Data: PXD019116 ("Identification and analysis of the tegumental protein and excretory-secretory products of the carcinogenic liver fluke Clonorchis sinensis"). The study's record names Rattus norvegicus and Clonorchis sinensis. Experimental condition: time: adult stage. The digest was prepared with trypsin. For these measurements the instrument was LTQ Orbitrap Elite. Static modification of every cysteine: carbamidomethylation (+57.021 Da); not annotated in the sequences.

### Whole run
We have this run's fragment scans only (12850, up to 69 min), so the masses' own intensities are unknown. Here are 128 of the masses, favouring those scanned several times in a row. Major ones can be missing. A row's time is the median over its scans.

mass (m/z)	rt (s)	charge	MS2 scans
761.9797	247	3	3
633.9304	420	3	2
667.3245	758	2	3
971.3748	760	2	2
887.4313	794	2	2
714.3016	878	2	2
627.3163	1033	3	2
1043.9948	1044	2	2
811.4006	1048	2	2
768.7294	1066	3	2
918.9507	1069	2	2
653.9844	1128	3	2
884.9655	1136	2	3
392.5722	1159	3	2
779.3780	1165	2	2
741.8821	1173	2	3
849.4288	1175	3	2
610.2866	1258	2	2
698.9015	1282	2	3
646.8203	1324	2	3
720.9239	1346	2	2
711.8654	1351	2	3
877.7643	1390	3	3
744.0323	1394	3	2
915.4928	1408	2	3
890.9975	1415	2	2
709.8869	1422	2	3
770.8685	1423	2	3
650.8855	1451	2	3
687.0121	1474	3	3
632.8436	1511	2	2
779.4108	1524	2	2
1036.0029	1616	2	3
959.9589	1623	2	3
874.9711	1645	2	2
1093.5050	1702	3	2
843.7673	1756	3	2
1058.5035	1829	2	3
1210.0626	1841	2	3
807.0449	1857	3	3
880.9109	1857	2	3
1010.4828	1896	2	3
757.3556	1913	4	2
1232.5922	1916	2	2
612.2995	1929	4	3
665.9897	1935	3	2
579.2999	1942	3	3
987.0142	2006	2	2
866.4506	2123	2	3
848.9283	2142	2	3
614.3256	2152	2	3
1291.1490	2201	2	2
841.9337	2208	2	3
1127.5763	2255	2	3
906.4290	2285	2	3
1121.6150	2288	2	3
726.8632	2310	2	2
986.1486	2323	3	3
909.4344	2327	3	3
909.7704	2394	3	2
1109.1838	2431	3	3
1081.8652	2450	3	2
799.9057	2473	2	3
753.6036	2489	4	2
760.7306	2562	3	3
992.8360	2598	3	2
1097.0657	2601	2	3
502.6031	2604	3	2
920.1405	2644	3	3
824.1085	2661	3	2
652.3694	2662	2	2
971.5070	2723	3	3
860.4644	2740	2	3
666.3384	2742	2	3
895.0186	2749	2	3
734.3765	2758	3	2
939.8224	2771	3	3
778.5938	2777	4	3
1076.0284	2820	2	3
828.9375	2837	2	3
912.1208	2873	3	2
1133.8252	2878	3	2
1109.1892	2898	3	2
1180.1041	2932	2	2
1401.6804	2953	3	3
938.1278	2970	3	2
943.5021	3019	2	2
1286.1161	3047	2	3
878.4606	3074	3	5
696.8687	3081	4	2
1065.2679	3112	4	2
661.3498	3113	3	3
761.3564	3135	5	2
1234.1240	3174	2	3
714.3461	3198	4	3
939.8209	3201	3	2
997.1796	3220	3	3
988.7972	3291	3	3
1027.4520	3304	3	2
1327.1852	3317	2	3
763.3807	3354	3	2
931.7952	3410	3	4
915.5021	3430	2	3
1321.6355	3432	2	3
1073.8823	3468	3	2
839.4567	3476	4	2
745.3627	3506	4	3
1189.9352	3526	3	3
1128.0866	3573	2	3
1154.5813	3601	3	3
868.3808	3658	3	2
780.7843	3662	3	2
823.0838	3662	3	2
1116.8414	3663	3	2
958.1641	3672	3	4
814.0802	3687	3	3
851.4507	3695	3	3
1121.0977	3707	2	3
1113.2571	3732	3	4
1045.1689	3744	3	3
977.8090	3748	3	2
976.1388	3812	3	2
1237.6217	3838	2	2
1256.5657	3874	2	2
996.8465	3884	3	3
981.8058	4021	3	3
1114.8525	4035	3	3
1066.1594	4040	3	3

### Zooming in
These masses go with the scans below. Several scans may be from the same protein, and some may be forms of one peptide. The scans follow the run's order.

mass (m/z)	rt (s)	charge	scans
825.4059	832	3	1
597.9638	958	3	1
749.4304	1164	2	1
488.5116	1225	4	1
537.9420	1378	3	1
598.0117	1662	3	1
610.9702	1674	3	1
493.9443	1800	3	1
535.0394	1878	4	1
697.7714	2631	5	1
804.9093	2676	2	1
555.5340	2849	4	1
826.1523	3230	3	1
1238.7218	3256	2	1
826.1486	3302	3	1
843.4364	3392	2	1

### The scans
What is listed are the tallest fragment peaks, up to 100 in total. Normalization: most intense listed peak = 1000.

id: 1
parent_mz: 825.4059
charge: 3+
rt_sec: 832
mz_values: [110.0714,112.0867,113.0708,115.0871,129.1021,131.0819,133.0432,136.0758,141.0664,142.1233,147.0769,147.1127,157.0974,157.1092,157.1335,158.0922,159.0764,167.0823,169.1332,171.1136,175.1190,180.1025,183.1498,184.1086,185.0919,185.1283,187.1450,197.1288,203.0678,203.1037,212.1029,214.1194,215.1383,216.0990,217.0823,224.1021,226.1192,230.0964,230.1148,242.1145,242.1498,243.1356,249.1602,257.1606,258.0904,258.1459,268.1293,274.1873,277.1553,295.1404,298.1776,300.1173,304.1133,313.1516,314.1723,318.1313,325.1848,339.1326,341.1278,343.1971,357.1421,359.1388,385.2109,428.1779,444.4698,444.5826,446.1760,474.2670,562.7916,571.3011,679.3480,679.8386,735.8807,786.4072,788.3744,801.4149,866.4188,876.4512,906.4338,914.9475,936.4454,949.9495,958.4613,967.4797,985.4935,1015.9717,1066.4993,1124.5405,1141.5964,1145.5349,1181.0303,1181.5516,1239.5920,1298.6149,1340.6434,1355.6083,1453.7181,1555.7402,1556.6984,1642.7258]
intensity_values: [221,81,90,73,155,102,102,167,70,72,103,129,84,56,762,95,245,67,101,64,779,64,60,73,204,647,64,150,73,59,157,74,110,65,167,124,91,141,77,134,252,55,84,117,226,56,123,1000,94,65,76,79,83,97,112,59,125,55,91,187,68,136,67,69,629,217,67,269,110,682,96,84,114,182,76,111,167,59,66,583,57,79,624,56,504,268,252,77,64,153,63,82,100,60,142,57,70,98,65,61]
Possible peptides:
#1 LAGTTDSPCTLTDRPSPTEAEVR (99%)
Annotated peaks:
  112.0867 imm. R-NH3
  131.0819 int(GT-CO)
  133.0432 imm. C(cam)
  141.0664 int(GT-H2O)
  157.0974 int(SP-CO)
  157.1092 y1-H2O
  157.1335 a2
  158.0922 y1-NH3
  159.0764 int(GT)
  167.0823 int(SP-H2O)
  175.1190 y1
  185.0919 int(SP)
  185.1283 b2
  187.1450 int(TL-CO)
  197.1288 int(TL-H2O)
  203.0678 int(DS)
  203.1037 int(TT)
  212.1029 int(AGT-H2O)
  215.1383 int(TL)
  217.0823 int(TD)
  230.0964 int(PC-CO)
  230.1148 int(AGT)
  242.1498 b3
  257.1606 y2-NH3
  258.0904 int(PC)
  274.1873 y2
  300.1173 int(DSP)
  304.1133 int(TDS)
  318.1313 int(TTD)
  325.1848 b4-H2O
  341.1278 int(PCT-H2O)
  343.1971 b4
  359.1388 int(PCT)
  474.2670 y4
  562.7916 y10-NH3++
  571.3011 y10++
  735.8807 y13++
  786.4072 y14++
  801.4149 y7
  866.4188 y15++
  906.4338 y16-NH3++
  914.9475 y16++
  936.4454 b18++
  949.9495 y17-NH3++
  958.4613 y17++
  967.4797 y9-H2O
  985.4935 y9
  1015.9717 y18++
  1066.4993 y19++
  1141.5964 y10
  1145.5349 y21++
  1239.5920 y11-NH3
  1340.6434 y12-NH3
  1453.7181 y13-NH3

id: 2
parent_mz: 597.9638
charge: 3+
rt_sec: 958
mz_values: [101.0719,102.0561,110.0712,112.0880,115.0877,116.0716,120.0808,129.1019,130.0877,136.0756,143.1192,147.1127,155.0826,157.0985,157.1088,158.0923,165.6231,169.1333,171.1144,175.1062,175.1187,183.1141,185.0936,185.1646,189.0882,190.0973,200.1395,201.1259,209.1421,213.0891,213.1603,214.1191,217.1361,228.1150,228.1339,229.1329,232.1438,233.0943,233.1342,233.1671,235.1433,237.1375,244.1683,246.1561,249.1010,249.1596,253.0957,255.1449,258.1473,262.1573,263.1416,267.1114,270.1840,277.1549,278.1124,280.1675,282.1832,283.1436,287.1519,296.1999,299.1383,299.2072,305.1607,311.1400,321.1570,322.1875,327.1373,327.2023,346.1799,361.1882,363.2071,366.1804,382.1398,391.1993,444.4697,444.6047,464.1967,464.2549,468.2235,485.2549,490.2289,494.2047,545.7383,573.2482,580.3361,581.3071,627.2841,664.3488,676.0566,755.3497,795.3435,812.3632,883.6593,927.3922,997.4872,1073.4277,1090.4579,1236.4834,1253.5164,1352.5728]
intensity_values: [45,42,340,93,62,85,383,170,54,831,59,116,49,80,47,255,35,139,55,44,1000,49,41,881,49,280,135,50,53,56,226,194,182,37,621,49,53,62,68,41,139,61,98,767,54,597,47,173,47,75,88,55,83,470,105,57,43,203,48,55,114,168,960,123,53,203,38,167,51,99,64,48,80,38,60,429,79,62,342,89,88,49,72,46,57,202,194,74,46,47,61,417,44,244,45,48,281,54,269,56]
Possible peptides:
#1 LVGGLVYYDGQHEDAR (99%)
Annotated peaks:
  101.0719 imm. Q
  102.0561 imm. E
  110.0712 imm. H
  112.0880 imm. R-NH3
  129.1019 int(VG-CO)
  136.0756 imm. Y
  143.1192 int(GL-CO)
  157.0985 int(VG)
  157.1088 y1-H2O
  158.0923 y1-NH3
  171.1144 int(GL)
  175.1187 y1
  185.1646 a2
  213.1603 b2
  214.1191 int(VGG)
  228.1339 int(GGL)
  229.1329 y2-NH3
  235.1433 int(VY-CO)
  246.1561 y2
  263.1416 int(VY)
  267.1114 int(HE)
  270.1840 b3
  299.2072 a4
  327.2023 b4
  361.1882 y3
  464.1967 y8++
  490.2289 y4
  545.7383 y9++
  627.2841 y5
  755.3497 y6
  795.3435 y7-NH3
  812.3632 y7
  927.3922 y8
  1073.4277 y9-NH3
  1090.4579 y9
  1236.4834 y10-NH3
  1253.5164 y10
  1352.5728 y11

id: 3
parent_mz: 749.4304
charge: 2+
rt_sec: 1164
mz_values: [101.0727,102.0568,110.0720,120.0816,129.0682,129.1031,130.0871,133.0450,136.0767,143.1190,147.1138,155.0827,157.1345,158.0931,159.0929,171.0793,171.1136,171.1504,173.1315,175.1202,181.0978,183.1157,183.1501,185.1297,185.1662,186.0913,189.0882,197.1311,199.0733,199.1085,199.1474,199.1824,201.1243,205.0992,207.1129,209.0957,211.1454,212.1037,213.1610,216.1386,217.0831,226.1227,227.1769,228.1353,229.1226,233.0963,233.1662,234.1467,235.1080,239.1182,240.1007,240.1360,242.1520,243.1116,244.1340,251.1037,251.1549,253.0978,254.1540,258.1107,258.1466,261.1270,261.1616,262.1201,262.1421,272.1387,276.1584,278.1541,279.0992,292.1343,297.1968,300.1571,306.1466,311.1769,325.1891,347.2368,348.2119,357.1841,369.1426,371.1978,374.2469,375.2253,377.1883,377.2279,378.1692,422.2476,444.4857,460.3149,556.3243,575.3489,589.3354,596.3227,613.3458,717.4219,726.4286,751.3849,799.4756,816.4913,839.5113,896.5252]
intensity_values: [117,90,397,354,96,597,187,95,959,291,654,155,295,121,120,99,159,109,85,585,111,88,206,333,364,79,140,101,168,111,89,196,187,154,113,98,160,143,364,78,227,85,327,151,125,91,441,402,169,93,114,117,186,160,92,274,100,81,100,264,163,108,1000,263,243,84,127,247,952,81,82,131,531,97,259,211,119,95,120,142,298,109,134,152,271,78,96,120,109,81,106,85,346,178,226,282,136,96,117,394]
Possible peptides: no reliable match

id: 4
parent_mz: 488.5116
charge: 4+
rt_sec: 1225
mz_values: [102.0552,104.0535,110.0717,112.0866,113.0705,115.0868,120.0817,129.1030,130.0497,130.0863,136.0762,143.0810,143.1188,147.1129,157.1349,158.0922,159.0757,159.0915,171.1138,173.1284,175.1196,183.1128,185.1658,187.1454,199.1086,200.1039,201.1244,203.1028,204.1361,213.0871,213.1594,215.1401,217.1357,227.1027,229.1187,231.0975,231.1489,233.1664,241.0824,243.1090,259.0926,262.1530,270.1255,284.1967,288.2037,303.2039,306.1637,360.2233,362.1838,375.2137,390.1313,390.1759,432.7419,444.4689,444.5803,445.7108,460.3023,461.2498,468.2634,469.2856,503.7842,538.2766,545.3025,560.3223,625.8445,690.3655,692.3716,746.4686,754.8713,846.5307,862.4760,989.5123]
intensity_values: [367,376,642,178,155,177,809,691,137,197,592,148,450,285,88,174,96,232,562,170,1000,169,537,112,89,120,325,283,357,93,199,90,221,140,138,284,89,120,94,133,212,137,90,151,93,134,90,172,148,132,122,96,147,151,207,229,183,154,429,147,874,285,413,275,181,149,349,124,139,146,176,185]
Possible peptides:
#1 LVTEEEMIAAGLRPHER (99%)
Annotated peaks:
  102.0552 imm. E
  104.0535 imm. M
  110.0717 imm. H
  112.0866 imm. R-NH3
  158.0922 y1-NH3
  175.1196 y1
  185.1658 a2
  200.1039 int(AAG)
  213.1594 b2
  390.1313 int(EEM)
  432.7419 y7++
  468.2634 y8++
  503.7842 y9++
  538.2766 y4
  560.3223 y10++
  625.8445 y11++
  690.3655 y12++
  754.8713 y13++
  989.5123 y9-NH3

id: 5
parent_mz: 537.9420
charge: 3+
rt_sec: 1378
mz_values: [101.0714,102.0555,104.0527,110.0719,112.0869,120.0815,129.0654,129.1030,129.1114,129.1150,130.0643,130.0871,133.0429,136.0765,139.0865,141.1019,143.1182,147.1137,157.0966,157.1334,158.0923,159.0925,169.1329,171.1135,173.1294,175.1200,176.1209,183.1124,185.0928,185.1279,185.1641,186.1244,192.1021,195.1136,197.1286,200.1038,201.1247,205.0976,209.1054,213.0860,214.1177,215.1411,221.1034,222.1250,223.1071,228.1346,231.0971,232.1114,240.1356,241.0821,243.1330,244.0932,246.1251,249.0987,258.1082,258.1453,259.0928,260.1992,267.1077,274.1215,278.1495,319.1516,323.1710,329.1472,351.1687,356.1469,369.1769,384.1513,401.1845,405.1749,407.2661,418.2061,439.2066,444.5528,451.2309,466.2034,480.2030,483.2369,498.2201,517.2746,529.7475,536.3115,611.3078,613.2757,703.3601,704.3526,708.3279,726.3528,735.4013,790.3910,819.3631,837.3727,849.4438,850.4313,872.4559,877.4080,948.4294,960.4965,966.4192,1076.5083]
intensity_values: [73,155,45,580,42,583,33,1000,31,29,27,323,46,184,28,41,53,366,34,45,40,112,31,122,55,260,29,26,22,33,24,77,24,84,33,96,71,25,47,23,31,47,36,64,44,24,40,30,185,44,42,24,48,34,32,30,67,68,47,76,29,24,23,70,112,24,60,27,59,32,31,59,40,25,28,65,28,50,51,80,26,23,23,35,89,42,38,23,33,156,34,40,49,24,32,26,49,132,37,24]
Possible peptides:
#1 (pyro)-QKEELEHAQEFLK (99%)
Annotated peaks:
  101.0714 imm. Q
  102.0555 imm. E
  110.0719 imm. H
  120.0815 imm. F
  129.1030 y1-H2O
  130.0871 y1-NH3
  147.1137 y1
  185.0928 b3++
  222.1250 b2-H2O
  223.1071 b2-NH3
  240.1356 b2
  260.1992 y2
  329.1472 int(AQE)
  351.1687 b3-H2O
  369.1769 b3
  405.1749 int(QEF)
  407.2661 y3
  439.2066 b7++
  451.2309 int(LEHA)
  466.2034 b8-NH3++
  480.2030 b4-H2O
  498.2201 b4
  529.7475 b9-H2O++
  536.3115 y4
  611.3078 b5
  735.4013 y6
  872.4559 y7
  877.4080 b7
  948.4294 b8
  1076.5083 b9

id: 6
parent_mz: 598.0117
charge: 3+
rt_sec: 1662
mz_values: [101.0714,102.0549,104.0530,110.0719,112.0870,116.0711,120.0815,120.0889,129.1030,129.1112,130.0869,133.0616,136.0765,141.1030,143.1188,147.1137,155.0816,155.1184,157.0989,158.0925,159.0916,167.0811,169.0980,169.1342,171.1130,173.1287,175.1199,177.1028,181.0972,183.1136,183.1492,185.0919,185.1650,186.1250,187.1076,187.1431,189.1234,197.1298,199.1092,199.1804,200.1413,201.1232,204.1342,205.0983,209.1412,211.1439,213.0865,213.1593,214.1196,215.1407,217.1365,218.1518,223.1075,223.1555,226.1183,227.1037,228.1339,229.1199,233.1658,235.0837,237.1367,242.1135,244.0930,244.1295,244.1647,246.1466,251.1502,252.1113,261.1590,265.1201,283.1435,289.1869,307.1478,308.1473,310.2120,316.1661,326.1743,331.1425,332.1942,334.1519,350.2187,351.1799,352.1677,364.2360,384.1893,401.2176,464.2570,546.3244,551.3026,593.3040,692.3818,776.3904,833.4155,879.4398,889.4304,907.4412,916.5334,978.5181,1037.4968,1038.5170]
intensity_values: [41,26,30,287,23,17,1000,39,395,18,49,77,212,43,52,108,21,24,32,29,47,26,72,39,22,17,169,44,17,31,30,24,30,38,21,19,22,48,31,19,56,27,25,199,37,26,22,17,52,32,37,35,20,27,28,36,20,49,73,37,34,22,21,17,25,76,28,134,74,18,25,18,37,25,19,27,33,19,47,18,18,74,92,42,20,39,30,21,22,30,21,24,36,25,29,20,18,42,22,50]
Possible peptides:
#1 NHVIEVSPSGLITIAGGK (99%)
Annotated peaks:
  102.0549 imm. E
  110.0719 imm. H
  129.1030 y1-H2O
  130.0869 y1-NH3
  147.1137 y1
  186.1250 y2-H2O
  187.1076 y2-NH3
  204.1342 y2
  235.0837 b2-NH3
  244.1295 y3-NH3
  252.1113 b2
  261.1590 y3
  332.1942 y4
  334.1519 b3-NH3
  351.1799 b3
  464.2570 b4
  546.3244 y6
  593.3040 b5
  692.3818 b6
  916.5334 y10

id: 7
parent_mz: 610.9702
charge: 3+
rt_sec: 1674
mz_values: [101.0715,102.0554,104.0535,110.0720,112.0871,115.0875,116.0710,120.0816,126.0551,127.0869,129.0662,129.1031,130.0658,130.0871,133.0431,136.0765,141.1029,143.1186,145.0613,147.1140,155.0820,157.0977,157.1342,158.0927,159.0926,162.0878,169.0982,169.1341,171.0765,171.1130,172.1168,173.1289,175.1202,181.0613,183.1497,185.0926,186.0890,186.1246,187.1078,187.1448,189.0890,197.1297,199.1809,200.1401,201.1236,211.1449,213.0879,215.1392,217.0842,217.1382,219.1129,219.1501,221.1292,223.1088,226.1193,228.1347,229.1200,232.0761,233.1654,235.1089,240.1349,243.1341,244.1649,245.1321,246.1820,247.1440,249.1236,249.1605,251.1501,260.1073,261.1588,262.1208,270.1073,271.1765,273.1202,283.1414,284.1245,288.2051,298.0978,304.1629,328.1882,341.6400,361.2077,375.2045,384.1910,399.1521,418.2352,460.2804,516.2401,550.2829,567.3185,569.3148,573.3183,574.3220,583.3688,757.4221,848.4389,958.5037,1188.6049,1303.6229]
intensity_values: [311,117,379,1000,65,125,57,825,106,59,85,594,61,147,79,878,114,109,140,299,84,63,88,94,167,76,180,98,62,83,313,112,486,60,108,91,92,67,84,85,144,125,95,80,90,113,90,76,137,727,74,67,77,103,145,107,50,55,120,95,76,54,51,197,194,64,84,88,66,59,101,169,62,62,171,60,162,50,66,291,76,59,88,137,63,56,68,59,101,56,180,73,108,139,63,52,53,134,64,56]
Possible peptides:
#1 MLDPADMVNSIKPDER (99%)
Annotated peaks:
  102.0554 imm. E
  104.0535 imm. M
  112.0871 imm. R-NH3
  158.0927 y1-NH3
  175.1202 y1
  217.1382 a2
  245.1321 b2
  304.1629 y2
  516.2401 y4
  757.4221 y6
  958.5037 y8
  1188.6049 y10
  1303.6229 y11

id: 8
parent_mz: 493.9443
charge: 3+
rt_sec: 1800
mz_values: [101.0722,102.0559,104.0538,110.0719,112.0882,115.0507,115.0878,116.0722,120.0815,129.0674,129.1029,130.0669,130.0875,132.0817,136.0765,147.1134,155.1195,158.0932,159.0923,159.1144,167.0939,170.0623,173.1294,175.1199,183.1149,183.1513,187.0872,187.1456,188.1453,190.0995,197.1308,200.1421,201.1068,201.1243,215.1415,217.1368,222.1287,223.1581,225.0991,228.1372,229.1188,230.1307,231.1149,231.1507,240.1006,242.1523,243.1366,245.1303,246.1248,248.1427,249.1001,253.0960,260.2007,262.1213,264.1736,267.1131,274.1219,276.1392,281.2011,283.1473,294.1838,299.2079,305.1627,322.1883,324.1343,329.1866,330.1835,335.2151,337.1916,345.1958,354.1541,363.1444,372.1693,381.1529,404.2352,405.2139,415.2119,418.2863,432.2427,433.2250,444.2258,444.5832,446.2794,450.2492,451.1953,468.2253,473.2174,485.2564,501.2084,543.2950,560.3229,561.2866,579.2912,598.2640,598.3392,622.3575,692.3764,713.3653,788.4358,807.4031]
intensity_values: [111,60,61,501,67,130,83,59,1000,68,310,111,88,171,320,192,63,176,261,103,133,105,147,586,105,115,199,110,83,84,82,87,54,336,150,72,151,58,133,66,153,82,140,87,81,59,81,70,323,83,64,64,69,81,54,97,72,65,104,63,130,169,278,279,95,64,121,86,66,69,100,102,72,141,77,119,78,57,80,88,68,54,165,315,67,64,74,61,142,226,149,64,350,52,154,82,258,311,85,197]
Possible peptides:
#1 KAVFNLDLEQFR (99%)
Annotated peaks:
  101.0722 imm. Q
  102.0559 imm. E
  112.0882 imm. R-NH3
  120.0815 imm. F
  158.0932 y1-NH3
  175.1199 y1
  183.1149 b2-NH3
  200.1421 b2
  281.2011 b3-H2O
  299.2079 b3
  305.1627 y2-NH3
  322.1883 y2
  418.2863 a4
  433.2250 y3-NH3
  446.2794 b4
  450.2492 y3
  543.2950 b5-NH3
  560.3229 b5
  561.2866 y4-H2O
  579.2912 y4
  692.3764 y5
  788.4358 b7
  807.4031 y6

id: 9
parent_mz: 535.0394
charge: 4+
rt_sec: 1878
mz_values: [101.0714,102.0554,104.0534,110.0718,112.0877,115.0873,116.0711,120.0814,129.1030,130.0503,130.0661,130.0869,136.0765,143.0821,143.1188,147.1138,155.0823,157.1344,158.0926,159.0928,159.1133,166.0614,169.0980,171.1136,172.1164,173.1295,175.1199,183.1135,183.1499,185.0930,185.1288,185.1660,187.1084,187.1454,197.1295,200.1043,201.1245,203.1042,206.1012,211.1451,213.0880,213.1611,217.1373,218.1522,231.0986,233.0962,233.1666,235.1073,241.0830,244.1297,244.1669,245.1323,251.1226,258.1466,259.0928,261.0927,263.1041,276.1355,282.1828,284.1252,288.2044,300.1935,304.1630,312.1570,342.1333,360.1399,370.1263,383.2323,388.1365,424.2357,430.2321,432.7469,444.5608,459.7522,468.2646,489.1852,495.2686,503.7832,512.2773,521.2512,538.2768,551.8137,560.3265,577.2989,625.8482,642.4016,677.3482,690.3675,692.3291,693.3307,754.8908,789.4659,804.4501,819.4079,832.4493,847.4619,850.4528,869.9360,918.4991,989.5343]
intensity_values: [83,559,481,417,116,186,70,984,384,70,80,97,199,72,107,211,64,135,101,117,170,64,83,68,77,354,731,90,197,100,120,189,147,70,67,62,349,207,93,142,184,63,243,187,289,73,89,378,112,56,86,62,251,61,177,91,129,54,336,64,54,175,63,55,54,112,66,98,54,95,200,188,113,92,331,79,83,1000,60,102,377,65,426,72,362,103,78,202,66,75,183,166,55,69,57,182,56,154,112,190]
Compared with scan 4, this peptide measures about 186.11 Da heavier. Recurring here: that scan's y1, y4, y7++, y8++, y9++, y10++, y11++ and y12++.
Possible peptides:
#1 VSLVTEEEMIAAGLRPHER (99%)
Annotated peaks:
  102.0554 imm. E
  104.0534 imm. M
  110.0718 imm. H
  112.0877 imm. R-NH3
  115.0873 int(AA-CO)
  143.0821 int(AA)
  143.1188 int(GL-CO)
  157.1344 int(IA-CO)
  158.0926 y1-NH3
  159.1133 a2
  169.0980 b2-H2O
  171.1136 int(GL)
  173.1295 int(SL-CO)
  175.1199 y1
  183.1135 int(SL-H2O)
  185.1288 int(IA)
  185.1660 int(LV-CO)
  187.1084 b2
  200.1043 int(AAG)
  201.1245 int(SL)
  203.1042 int(TE-CO)
  213.0880 int(TE-H2O)
  213.1611 int(LV)
  217.1373 int(MI-CO)
  231.0986 int(TE)
  233.0962 int(EM-CO)
  241.0830 int(EE-H2O)
  245.1323 int(MI)
  259.0928 int(EE)
  261.0927 int(EM)
  282.1828 b3-H2O
  300.1935 b3
  304.1630 y2
  342.1333 int(TEE-H2O)
  360.1399 int(TEE)
  370.1263 int(EEE-H2O)
  388.1365 int(EEE)
  424.2357 y7-NH3++
  432.7469 y7++
  459.7522 y8-NH3++
  468.2646 y8++
  489.1852 int(TEEE)
  495.2686 y9-NH3++
  503.7832 y9++
  521.2512 y4-NH3
  538.2768 y4
  551.8137 y10-NH3++
  560.3265 y10++
  625.8482 y11++
  677.3482 y5-NH3
  690.3675 y12++
  754.8908 y13++
  819.4079 y14++
  847.4619 y7-NH3
  869.9360 y15++
  918.4991 y8-NH3
  989.5343 y9-NH3

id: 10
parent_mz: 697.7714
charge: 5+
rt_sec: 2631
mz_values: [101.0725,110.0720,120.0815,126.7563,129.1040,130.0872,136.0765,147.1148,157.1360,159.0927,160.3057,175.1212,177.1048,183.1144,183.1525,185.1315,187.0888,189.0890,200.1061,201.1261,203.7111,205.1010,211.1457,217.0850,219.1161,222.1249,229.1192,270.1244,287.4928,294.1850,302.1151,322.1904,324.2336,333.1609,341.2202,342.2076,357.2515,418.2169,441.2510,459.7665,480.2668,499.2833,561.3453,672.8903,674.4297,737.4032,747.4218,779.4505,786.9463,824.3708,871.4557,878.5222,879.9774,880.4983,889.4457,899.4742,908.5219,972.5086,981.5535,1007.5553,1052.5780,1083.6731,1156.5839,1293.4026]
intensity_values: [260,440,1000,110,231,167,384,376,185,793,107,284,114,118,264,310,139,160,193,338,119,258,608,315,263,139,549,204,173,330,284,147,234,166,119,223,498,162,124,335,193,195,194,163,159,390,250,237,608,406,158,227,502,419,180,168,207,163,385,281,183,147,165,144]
Possible peptides: not identified

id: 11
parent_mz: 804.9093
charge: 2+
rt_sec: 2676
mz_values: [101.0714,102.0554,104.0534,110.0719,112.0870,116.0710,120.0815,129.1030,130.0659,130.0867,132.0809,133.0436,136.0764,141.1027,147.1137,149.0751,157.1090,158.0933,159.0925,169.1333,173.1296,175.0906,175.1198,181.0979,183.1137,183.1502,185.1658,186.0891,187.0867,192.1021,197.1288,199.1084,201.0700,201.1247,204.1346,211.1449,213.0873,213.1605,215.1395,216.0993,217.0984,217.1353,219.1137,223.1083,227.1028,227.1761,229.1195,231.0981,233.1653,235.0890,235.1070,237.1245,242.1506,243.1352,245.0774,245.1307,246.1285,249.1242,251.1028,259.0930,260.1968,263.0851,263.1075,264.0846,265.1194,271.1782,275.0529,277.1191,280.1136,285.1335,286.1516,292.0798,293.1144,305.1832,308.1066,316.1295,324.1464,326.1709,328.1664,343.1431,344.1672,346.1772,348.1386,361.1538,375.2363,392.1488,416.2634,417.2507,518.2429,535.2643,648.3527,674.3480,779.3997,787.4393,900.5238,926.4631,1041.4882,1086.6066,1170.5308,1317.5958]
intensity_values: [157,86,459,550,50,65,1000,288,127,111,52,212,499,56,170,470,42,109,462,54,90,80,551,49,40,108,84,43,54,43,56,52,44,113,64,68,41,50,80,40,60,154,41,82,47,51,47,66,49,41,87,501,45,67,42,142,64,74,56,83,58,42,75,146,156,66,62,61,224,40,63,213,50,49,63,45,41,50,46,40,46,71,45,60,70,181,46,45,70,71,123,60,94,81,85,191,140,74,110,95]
Possible peptides:
#1 TYEEWLLEELQR (99%)
Annotated peaks:
  101.0714 imm. Q
  102.0554 imm. E
  112.0870 imm. R-NH3
  136.0764 imm. Y
  157.1090 y1-H2O
  158.0933 y1-NH3
  159.0925 imm. W
  175.1198 y1
  237.1245 a2
  265.1194 b2
  286.1516 y2-NH3
  416.2634 y3
  674.3480 y5
  787.4393 y6
  900.5238 y7
  1086.6066 y8

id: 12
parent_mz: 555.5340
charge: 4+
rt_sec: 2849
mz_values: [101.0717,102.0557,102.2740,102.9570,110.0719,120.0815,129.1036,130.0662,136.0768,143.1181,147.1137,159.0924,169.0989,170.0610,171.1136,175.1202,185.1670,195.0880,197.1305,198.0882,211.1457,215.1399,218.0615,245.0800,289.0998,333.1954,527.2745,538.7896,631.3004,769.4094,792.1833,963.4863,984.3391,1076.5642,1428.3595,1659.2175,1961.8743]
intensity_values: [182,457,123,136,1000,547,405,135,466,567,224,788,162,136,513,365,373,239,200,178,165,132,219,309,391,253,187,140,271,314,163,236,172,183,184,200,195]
Possible peptides:
#1 GCAVDEEIVAVLGHELGHWK (90%)
Annotated peaks:
  102.0557 imm. E
  110.0719 imm. H
  129.1036 y1-H2O
  147.1137 y1
  159.0924 imm. W
  218.0615 b2
  289.0998 b3
  333.1954 y2
  527.2745 y4
  538.7896 y9++
  769.4094 y6
  963.4863 y8
  1076.5642 y9

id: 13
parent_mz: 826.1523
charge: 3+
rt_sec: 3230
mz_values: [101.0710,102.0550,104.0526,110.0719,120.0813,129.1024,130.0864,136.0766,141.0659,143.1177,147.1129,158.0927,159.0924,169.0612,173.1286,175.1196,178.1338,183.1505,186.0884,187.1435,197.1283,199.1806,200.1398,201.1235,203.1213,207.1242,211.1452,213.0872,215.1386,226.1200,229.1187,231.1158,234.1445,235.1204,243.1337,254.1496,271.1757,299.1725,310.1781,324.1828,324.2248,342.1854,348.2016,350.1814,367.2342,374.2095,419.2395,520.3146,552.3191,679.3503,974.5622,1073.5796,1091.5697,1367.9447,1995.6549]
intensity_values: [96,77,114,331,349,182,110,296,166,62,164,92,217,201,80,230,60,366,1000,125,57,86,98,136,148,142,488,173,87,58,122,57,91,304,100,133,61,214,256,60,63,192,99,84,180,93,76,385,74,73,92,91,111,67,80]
Possible peptides:
#1 ANLIDIAPHLAYPLPIMLPIYK (90%)
Annotated peaks:
  104.0526 imm. M
  110.0719 imm. H
  129.1024 y1-H2O
  130.0864 y1-NH3
  136.0766 imm. Y
  147.1129 y1
  158.0927 a2
  169.0612 b2-NH3
  186.0884 b2
  271.1757 a3
  299.1725 b3
  310.1781 y2
  342.1854 int(PIM)
  348.2016 int(PHL)
  374.2095 y6-NH3++
  419.2395 int(IAPH)
  520.3146 y4
  552.3191 int(PLPIM)
  974.5622 y8

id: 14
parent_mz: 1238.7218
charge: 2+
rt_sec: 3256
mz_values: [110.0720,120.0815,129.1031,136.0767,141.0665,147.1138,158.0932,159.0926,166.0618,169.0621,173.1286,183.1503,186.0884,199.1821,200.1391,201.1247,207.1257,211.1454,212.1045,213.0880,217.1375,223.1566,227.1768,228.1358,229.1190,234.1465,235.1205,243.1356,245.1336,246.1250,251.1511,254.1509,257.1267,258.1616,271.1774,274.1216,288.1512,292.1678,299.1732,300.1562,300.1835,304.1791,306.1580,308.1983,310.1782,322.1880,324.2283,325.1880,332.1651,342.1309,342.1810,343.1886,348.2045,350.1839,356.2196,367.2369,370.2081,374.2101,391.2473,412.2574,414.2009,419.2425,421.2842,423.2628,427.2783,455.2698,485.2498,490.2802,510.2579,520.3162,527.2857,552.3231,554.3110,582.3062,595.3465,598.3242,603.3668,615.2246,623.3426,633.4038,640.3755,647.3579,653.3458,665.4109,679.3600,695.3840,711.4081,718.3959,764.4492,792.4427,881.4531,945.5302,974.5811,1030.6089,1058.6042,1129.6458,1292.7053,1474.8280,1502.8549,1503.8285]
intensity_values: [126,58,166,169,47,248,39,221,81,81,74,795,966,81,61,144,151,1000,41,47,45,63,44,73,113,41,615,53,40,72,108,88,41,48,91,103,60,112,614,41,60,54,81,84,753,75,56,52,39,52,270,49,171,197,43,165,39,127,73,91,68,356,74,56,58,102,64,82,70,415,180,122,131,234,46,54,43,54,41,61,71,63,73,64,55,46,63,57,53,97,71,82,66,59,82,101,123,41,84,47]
The same neutral mass as scan 13, at another charge and at about the same time. Shared peaks include scan 13's b2, b3, y1, y2, y4 and y8.
Possible peptides:
#1 ANLIDIAPHLAYPLPIMLPIYK (99%)
Annotated peaks:
  110.0720 imm. H
  129.1031 y1-H2O
  136.0767 imm. Y
  147.1138 y1
  158.0932 a2
  169.0621 b2-NH3
  186.0884 b2
  271.1774 a3
  292.1678 y2-H2O
  299.1732 b3
  300.1562 int(DIA)
  306.1580 int(APH)
  308.1983 int(PLP)
  310.1782 y2
  322.1880 int(HLA)
  324.2283 int(LPI)
  332.1651 int(AYP)
  348.2045 int(PHL)
  374.2101 int(YPL)
  412.2574 b4
  419.2425 int(IAPH)
  421.2842 int(PLPI)
  423.2628 y3
  455.2698 int(LPIM)
  510.2579 b5-NH3
  520.3162 y4
  527.2857 b5
  552.3231 int(PLPIM)
  582.3062 int(PHLAY)
  623.3426 b6-NH3
  633.4038 y5
  640.3755 b6
  665.4109 int(PLPIML)
  679.3600 int(PHLAYP)
  695.3840 b13++
  711.4081 b7
  764.4492 y6
  945.5302 b9
  974.5811 y8
  1030.6089 a10
  1058.6042 b10
  1129.6458 b11
  1292.7053 b12
  1502.8549 b14

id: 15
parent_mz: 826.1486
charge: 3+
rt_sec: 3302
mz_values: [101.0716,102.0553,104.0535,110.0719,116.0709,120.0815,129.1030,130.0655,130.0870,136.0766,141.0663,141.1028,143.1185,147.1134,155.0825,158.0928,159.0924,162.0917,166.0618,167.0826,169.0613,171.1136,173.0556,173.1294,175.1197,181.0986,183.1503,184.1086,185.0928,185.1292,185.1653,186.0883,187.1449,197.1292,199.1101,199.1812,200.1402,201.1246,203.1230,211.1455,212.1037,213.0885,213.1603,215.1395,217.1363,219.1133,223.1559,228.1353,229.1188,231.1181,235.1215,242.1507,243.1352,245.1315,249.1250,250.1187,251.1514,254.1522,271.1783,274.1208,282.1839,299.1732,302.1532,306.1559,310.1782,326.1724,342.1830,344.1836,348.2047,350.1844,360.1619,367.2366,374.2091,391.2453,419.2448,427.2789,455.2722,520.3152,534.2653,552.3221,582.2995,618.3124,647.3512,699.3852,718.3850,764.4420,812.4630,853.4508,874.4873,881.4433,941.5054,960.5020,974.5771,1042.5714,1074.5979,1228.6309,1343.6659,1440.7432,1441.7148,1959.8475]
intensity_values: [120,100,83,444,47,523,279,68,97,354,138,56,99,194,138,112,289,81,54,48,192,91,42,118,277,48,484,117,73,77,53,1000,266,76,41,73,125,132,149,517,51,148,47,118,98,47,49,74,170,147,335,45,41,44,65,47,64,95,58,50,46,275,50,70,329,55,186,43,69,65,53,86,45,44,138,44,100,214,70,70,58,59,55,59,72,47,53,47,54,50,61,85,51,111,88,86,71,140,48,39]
Same neutral mass as scan 14, at another charge. Shared peaks include scan 14's b2, b3, y1, y2, y4, y6 and y8.
Possible peptides:
#1 ANLIDIAPHLAYPLPIMLPIYK (90%)
Annotated peaks:
  104.0535 imm. M
  110.0719 imm. H
  129.1030 y1-H2O
  130.0870 y1-NH3
  136.0766 imm. Y
  147.1134 y1
  158.0928 a2
  169.0613 b2-NH3
  186.0883 b2
  271.1783 a3
  282.1839 int(IAP)
  299.1732 b3
  306.1559 int(APH)
  310.1782 y2
  348.2047 int(PHL)
  374.2091 y6-NH3++
  419.2448 int(IAPH)
  455.2722 int(LPIM)
  520.3152 y4
  552.3221 int(PLPIM)
  764.4420 y6
  974.5771 y8

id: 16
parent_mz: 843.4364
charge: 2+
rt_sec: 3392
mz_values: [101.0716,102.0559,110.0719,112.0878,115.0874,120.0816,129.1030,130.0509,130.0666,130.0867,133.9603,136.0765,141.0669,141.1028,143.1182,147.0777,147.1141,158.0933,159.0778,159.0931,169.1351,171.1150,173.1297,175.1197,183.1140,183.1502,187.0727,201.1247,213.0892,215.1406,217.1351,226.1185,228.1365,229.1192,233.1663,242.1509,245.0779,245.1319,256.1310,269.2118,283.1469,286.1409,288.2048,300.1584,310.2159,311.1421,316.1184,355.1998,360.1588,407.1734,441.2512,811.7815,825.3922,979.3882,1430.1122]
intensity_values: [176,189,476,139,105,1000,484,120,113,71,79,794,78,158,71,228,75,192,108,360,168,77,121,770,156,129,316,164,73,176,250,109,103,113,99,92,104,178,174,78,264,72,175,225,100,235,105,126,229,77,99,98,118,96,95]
Possible peptides: no confident match

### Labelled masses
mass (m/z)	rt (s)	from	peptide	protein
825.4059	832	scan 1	LAGTTDSPCTLTDRPSPTEAEVR	Glycerol-3-phosphate dehydrogenase (G7YMD6)
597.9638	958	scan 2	LVGGLVYYDGQHEDAR	Glycerol-3-phosphate dehydrogenase (G7YMD6)
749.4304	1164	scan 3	not assigned	-
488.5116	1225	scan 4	LVTEEEMIAAGLRPHER	NADH dehydrogenase 1 beta subcomplex subunit 7 ndufb7 (A0A8T1MF54)
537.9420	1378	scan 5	(pyro)-QKEELEHAQEFLK	Glycerol-3-phosphate dehydrogenase (G7YMD6)
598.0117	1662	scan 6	NHVIEVSPSGLITIAGGK	Glycerol-3-phosphate dehydrogenase (G7YMD6)
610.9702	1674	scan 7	MLDPADMVNSIKPDER	Alpha-actinin, sarcomeric (A0A8T1MRV8)
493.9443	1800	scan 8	KAVFNLDLEQFR	Glycerol-3-phosphate dehydrogenase (G7YMD6)
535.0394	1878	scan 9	VSLVTEEEMIAAGLRPHER	NADH dehydrogenase 1 beta subcomplex subunit 7 ndufb7 (A0A8T1MF54)
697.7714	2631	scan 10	not assigned	-
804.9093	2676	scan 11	TYEEWLLEELQR	Alpha-actinin, sarcomeric (A0A8T1MRV8)
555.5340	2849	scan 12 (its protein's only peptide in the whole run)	GCAVDEEIVAVLGHELGHWK	CAAX prenyl protease 1 (A0A8T1MI38) (rests on one peptide)
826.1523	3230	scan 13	ANLIDIAPHLAYPLPIMLPIYK	Glycerol-3-phosphate dehydrogenase (G7YMD6)
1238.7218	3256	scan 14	ANLIDIAPHLAYPLPIMLPIYK	Glycerol-3-phosphate dehydrogenase (G7YMD6)
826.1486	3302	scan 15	ANLIDIAPHLAYPLPIMLPIYK	Glycerol-3-phosphate dehydrogenase (G7YMD6)
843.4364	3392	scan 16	not assigned	-

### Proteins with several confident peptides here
- Scans 1, 2, 5, 6, 8, 13, 14 and 15: 6 peptides of Glycerol-3-phosphate dehydrogenase (CLF_112229, G7YMD6). These scans cover residues 129-140, 150-171, 217-232, 371-393, 439-456 and 609-621 of its 737 residues.
- Scans 4 and 9: 2 peptides of NADH dehydrogenase 1 beta subcomplex subunit 7 ndufb7 (CSKR_106625, A0A8T1MF54). These scans cover residues 37-55 of its 115 residues.
- Scans 7 and 11: 2 peptides of Alpha-actinin, sarcomeric (CSKR_110877, A0A8T1MRV8). These scans cover residues 219-234 and 375-386 of its 900 residues.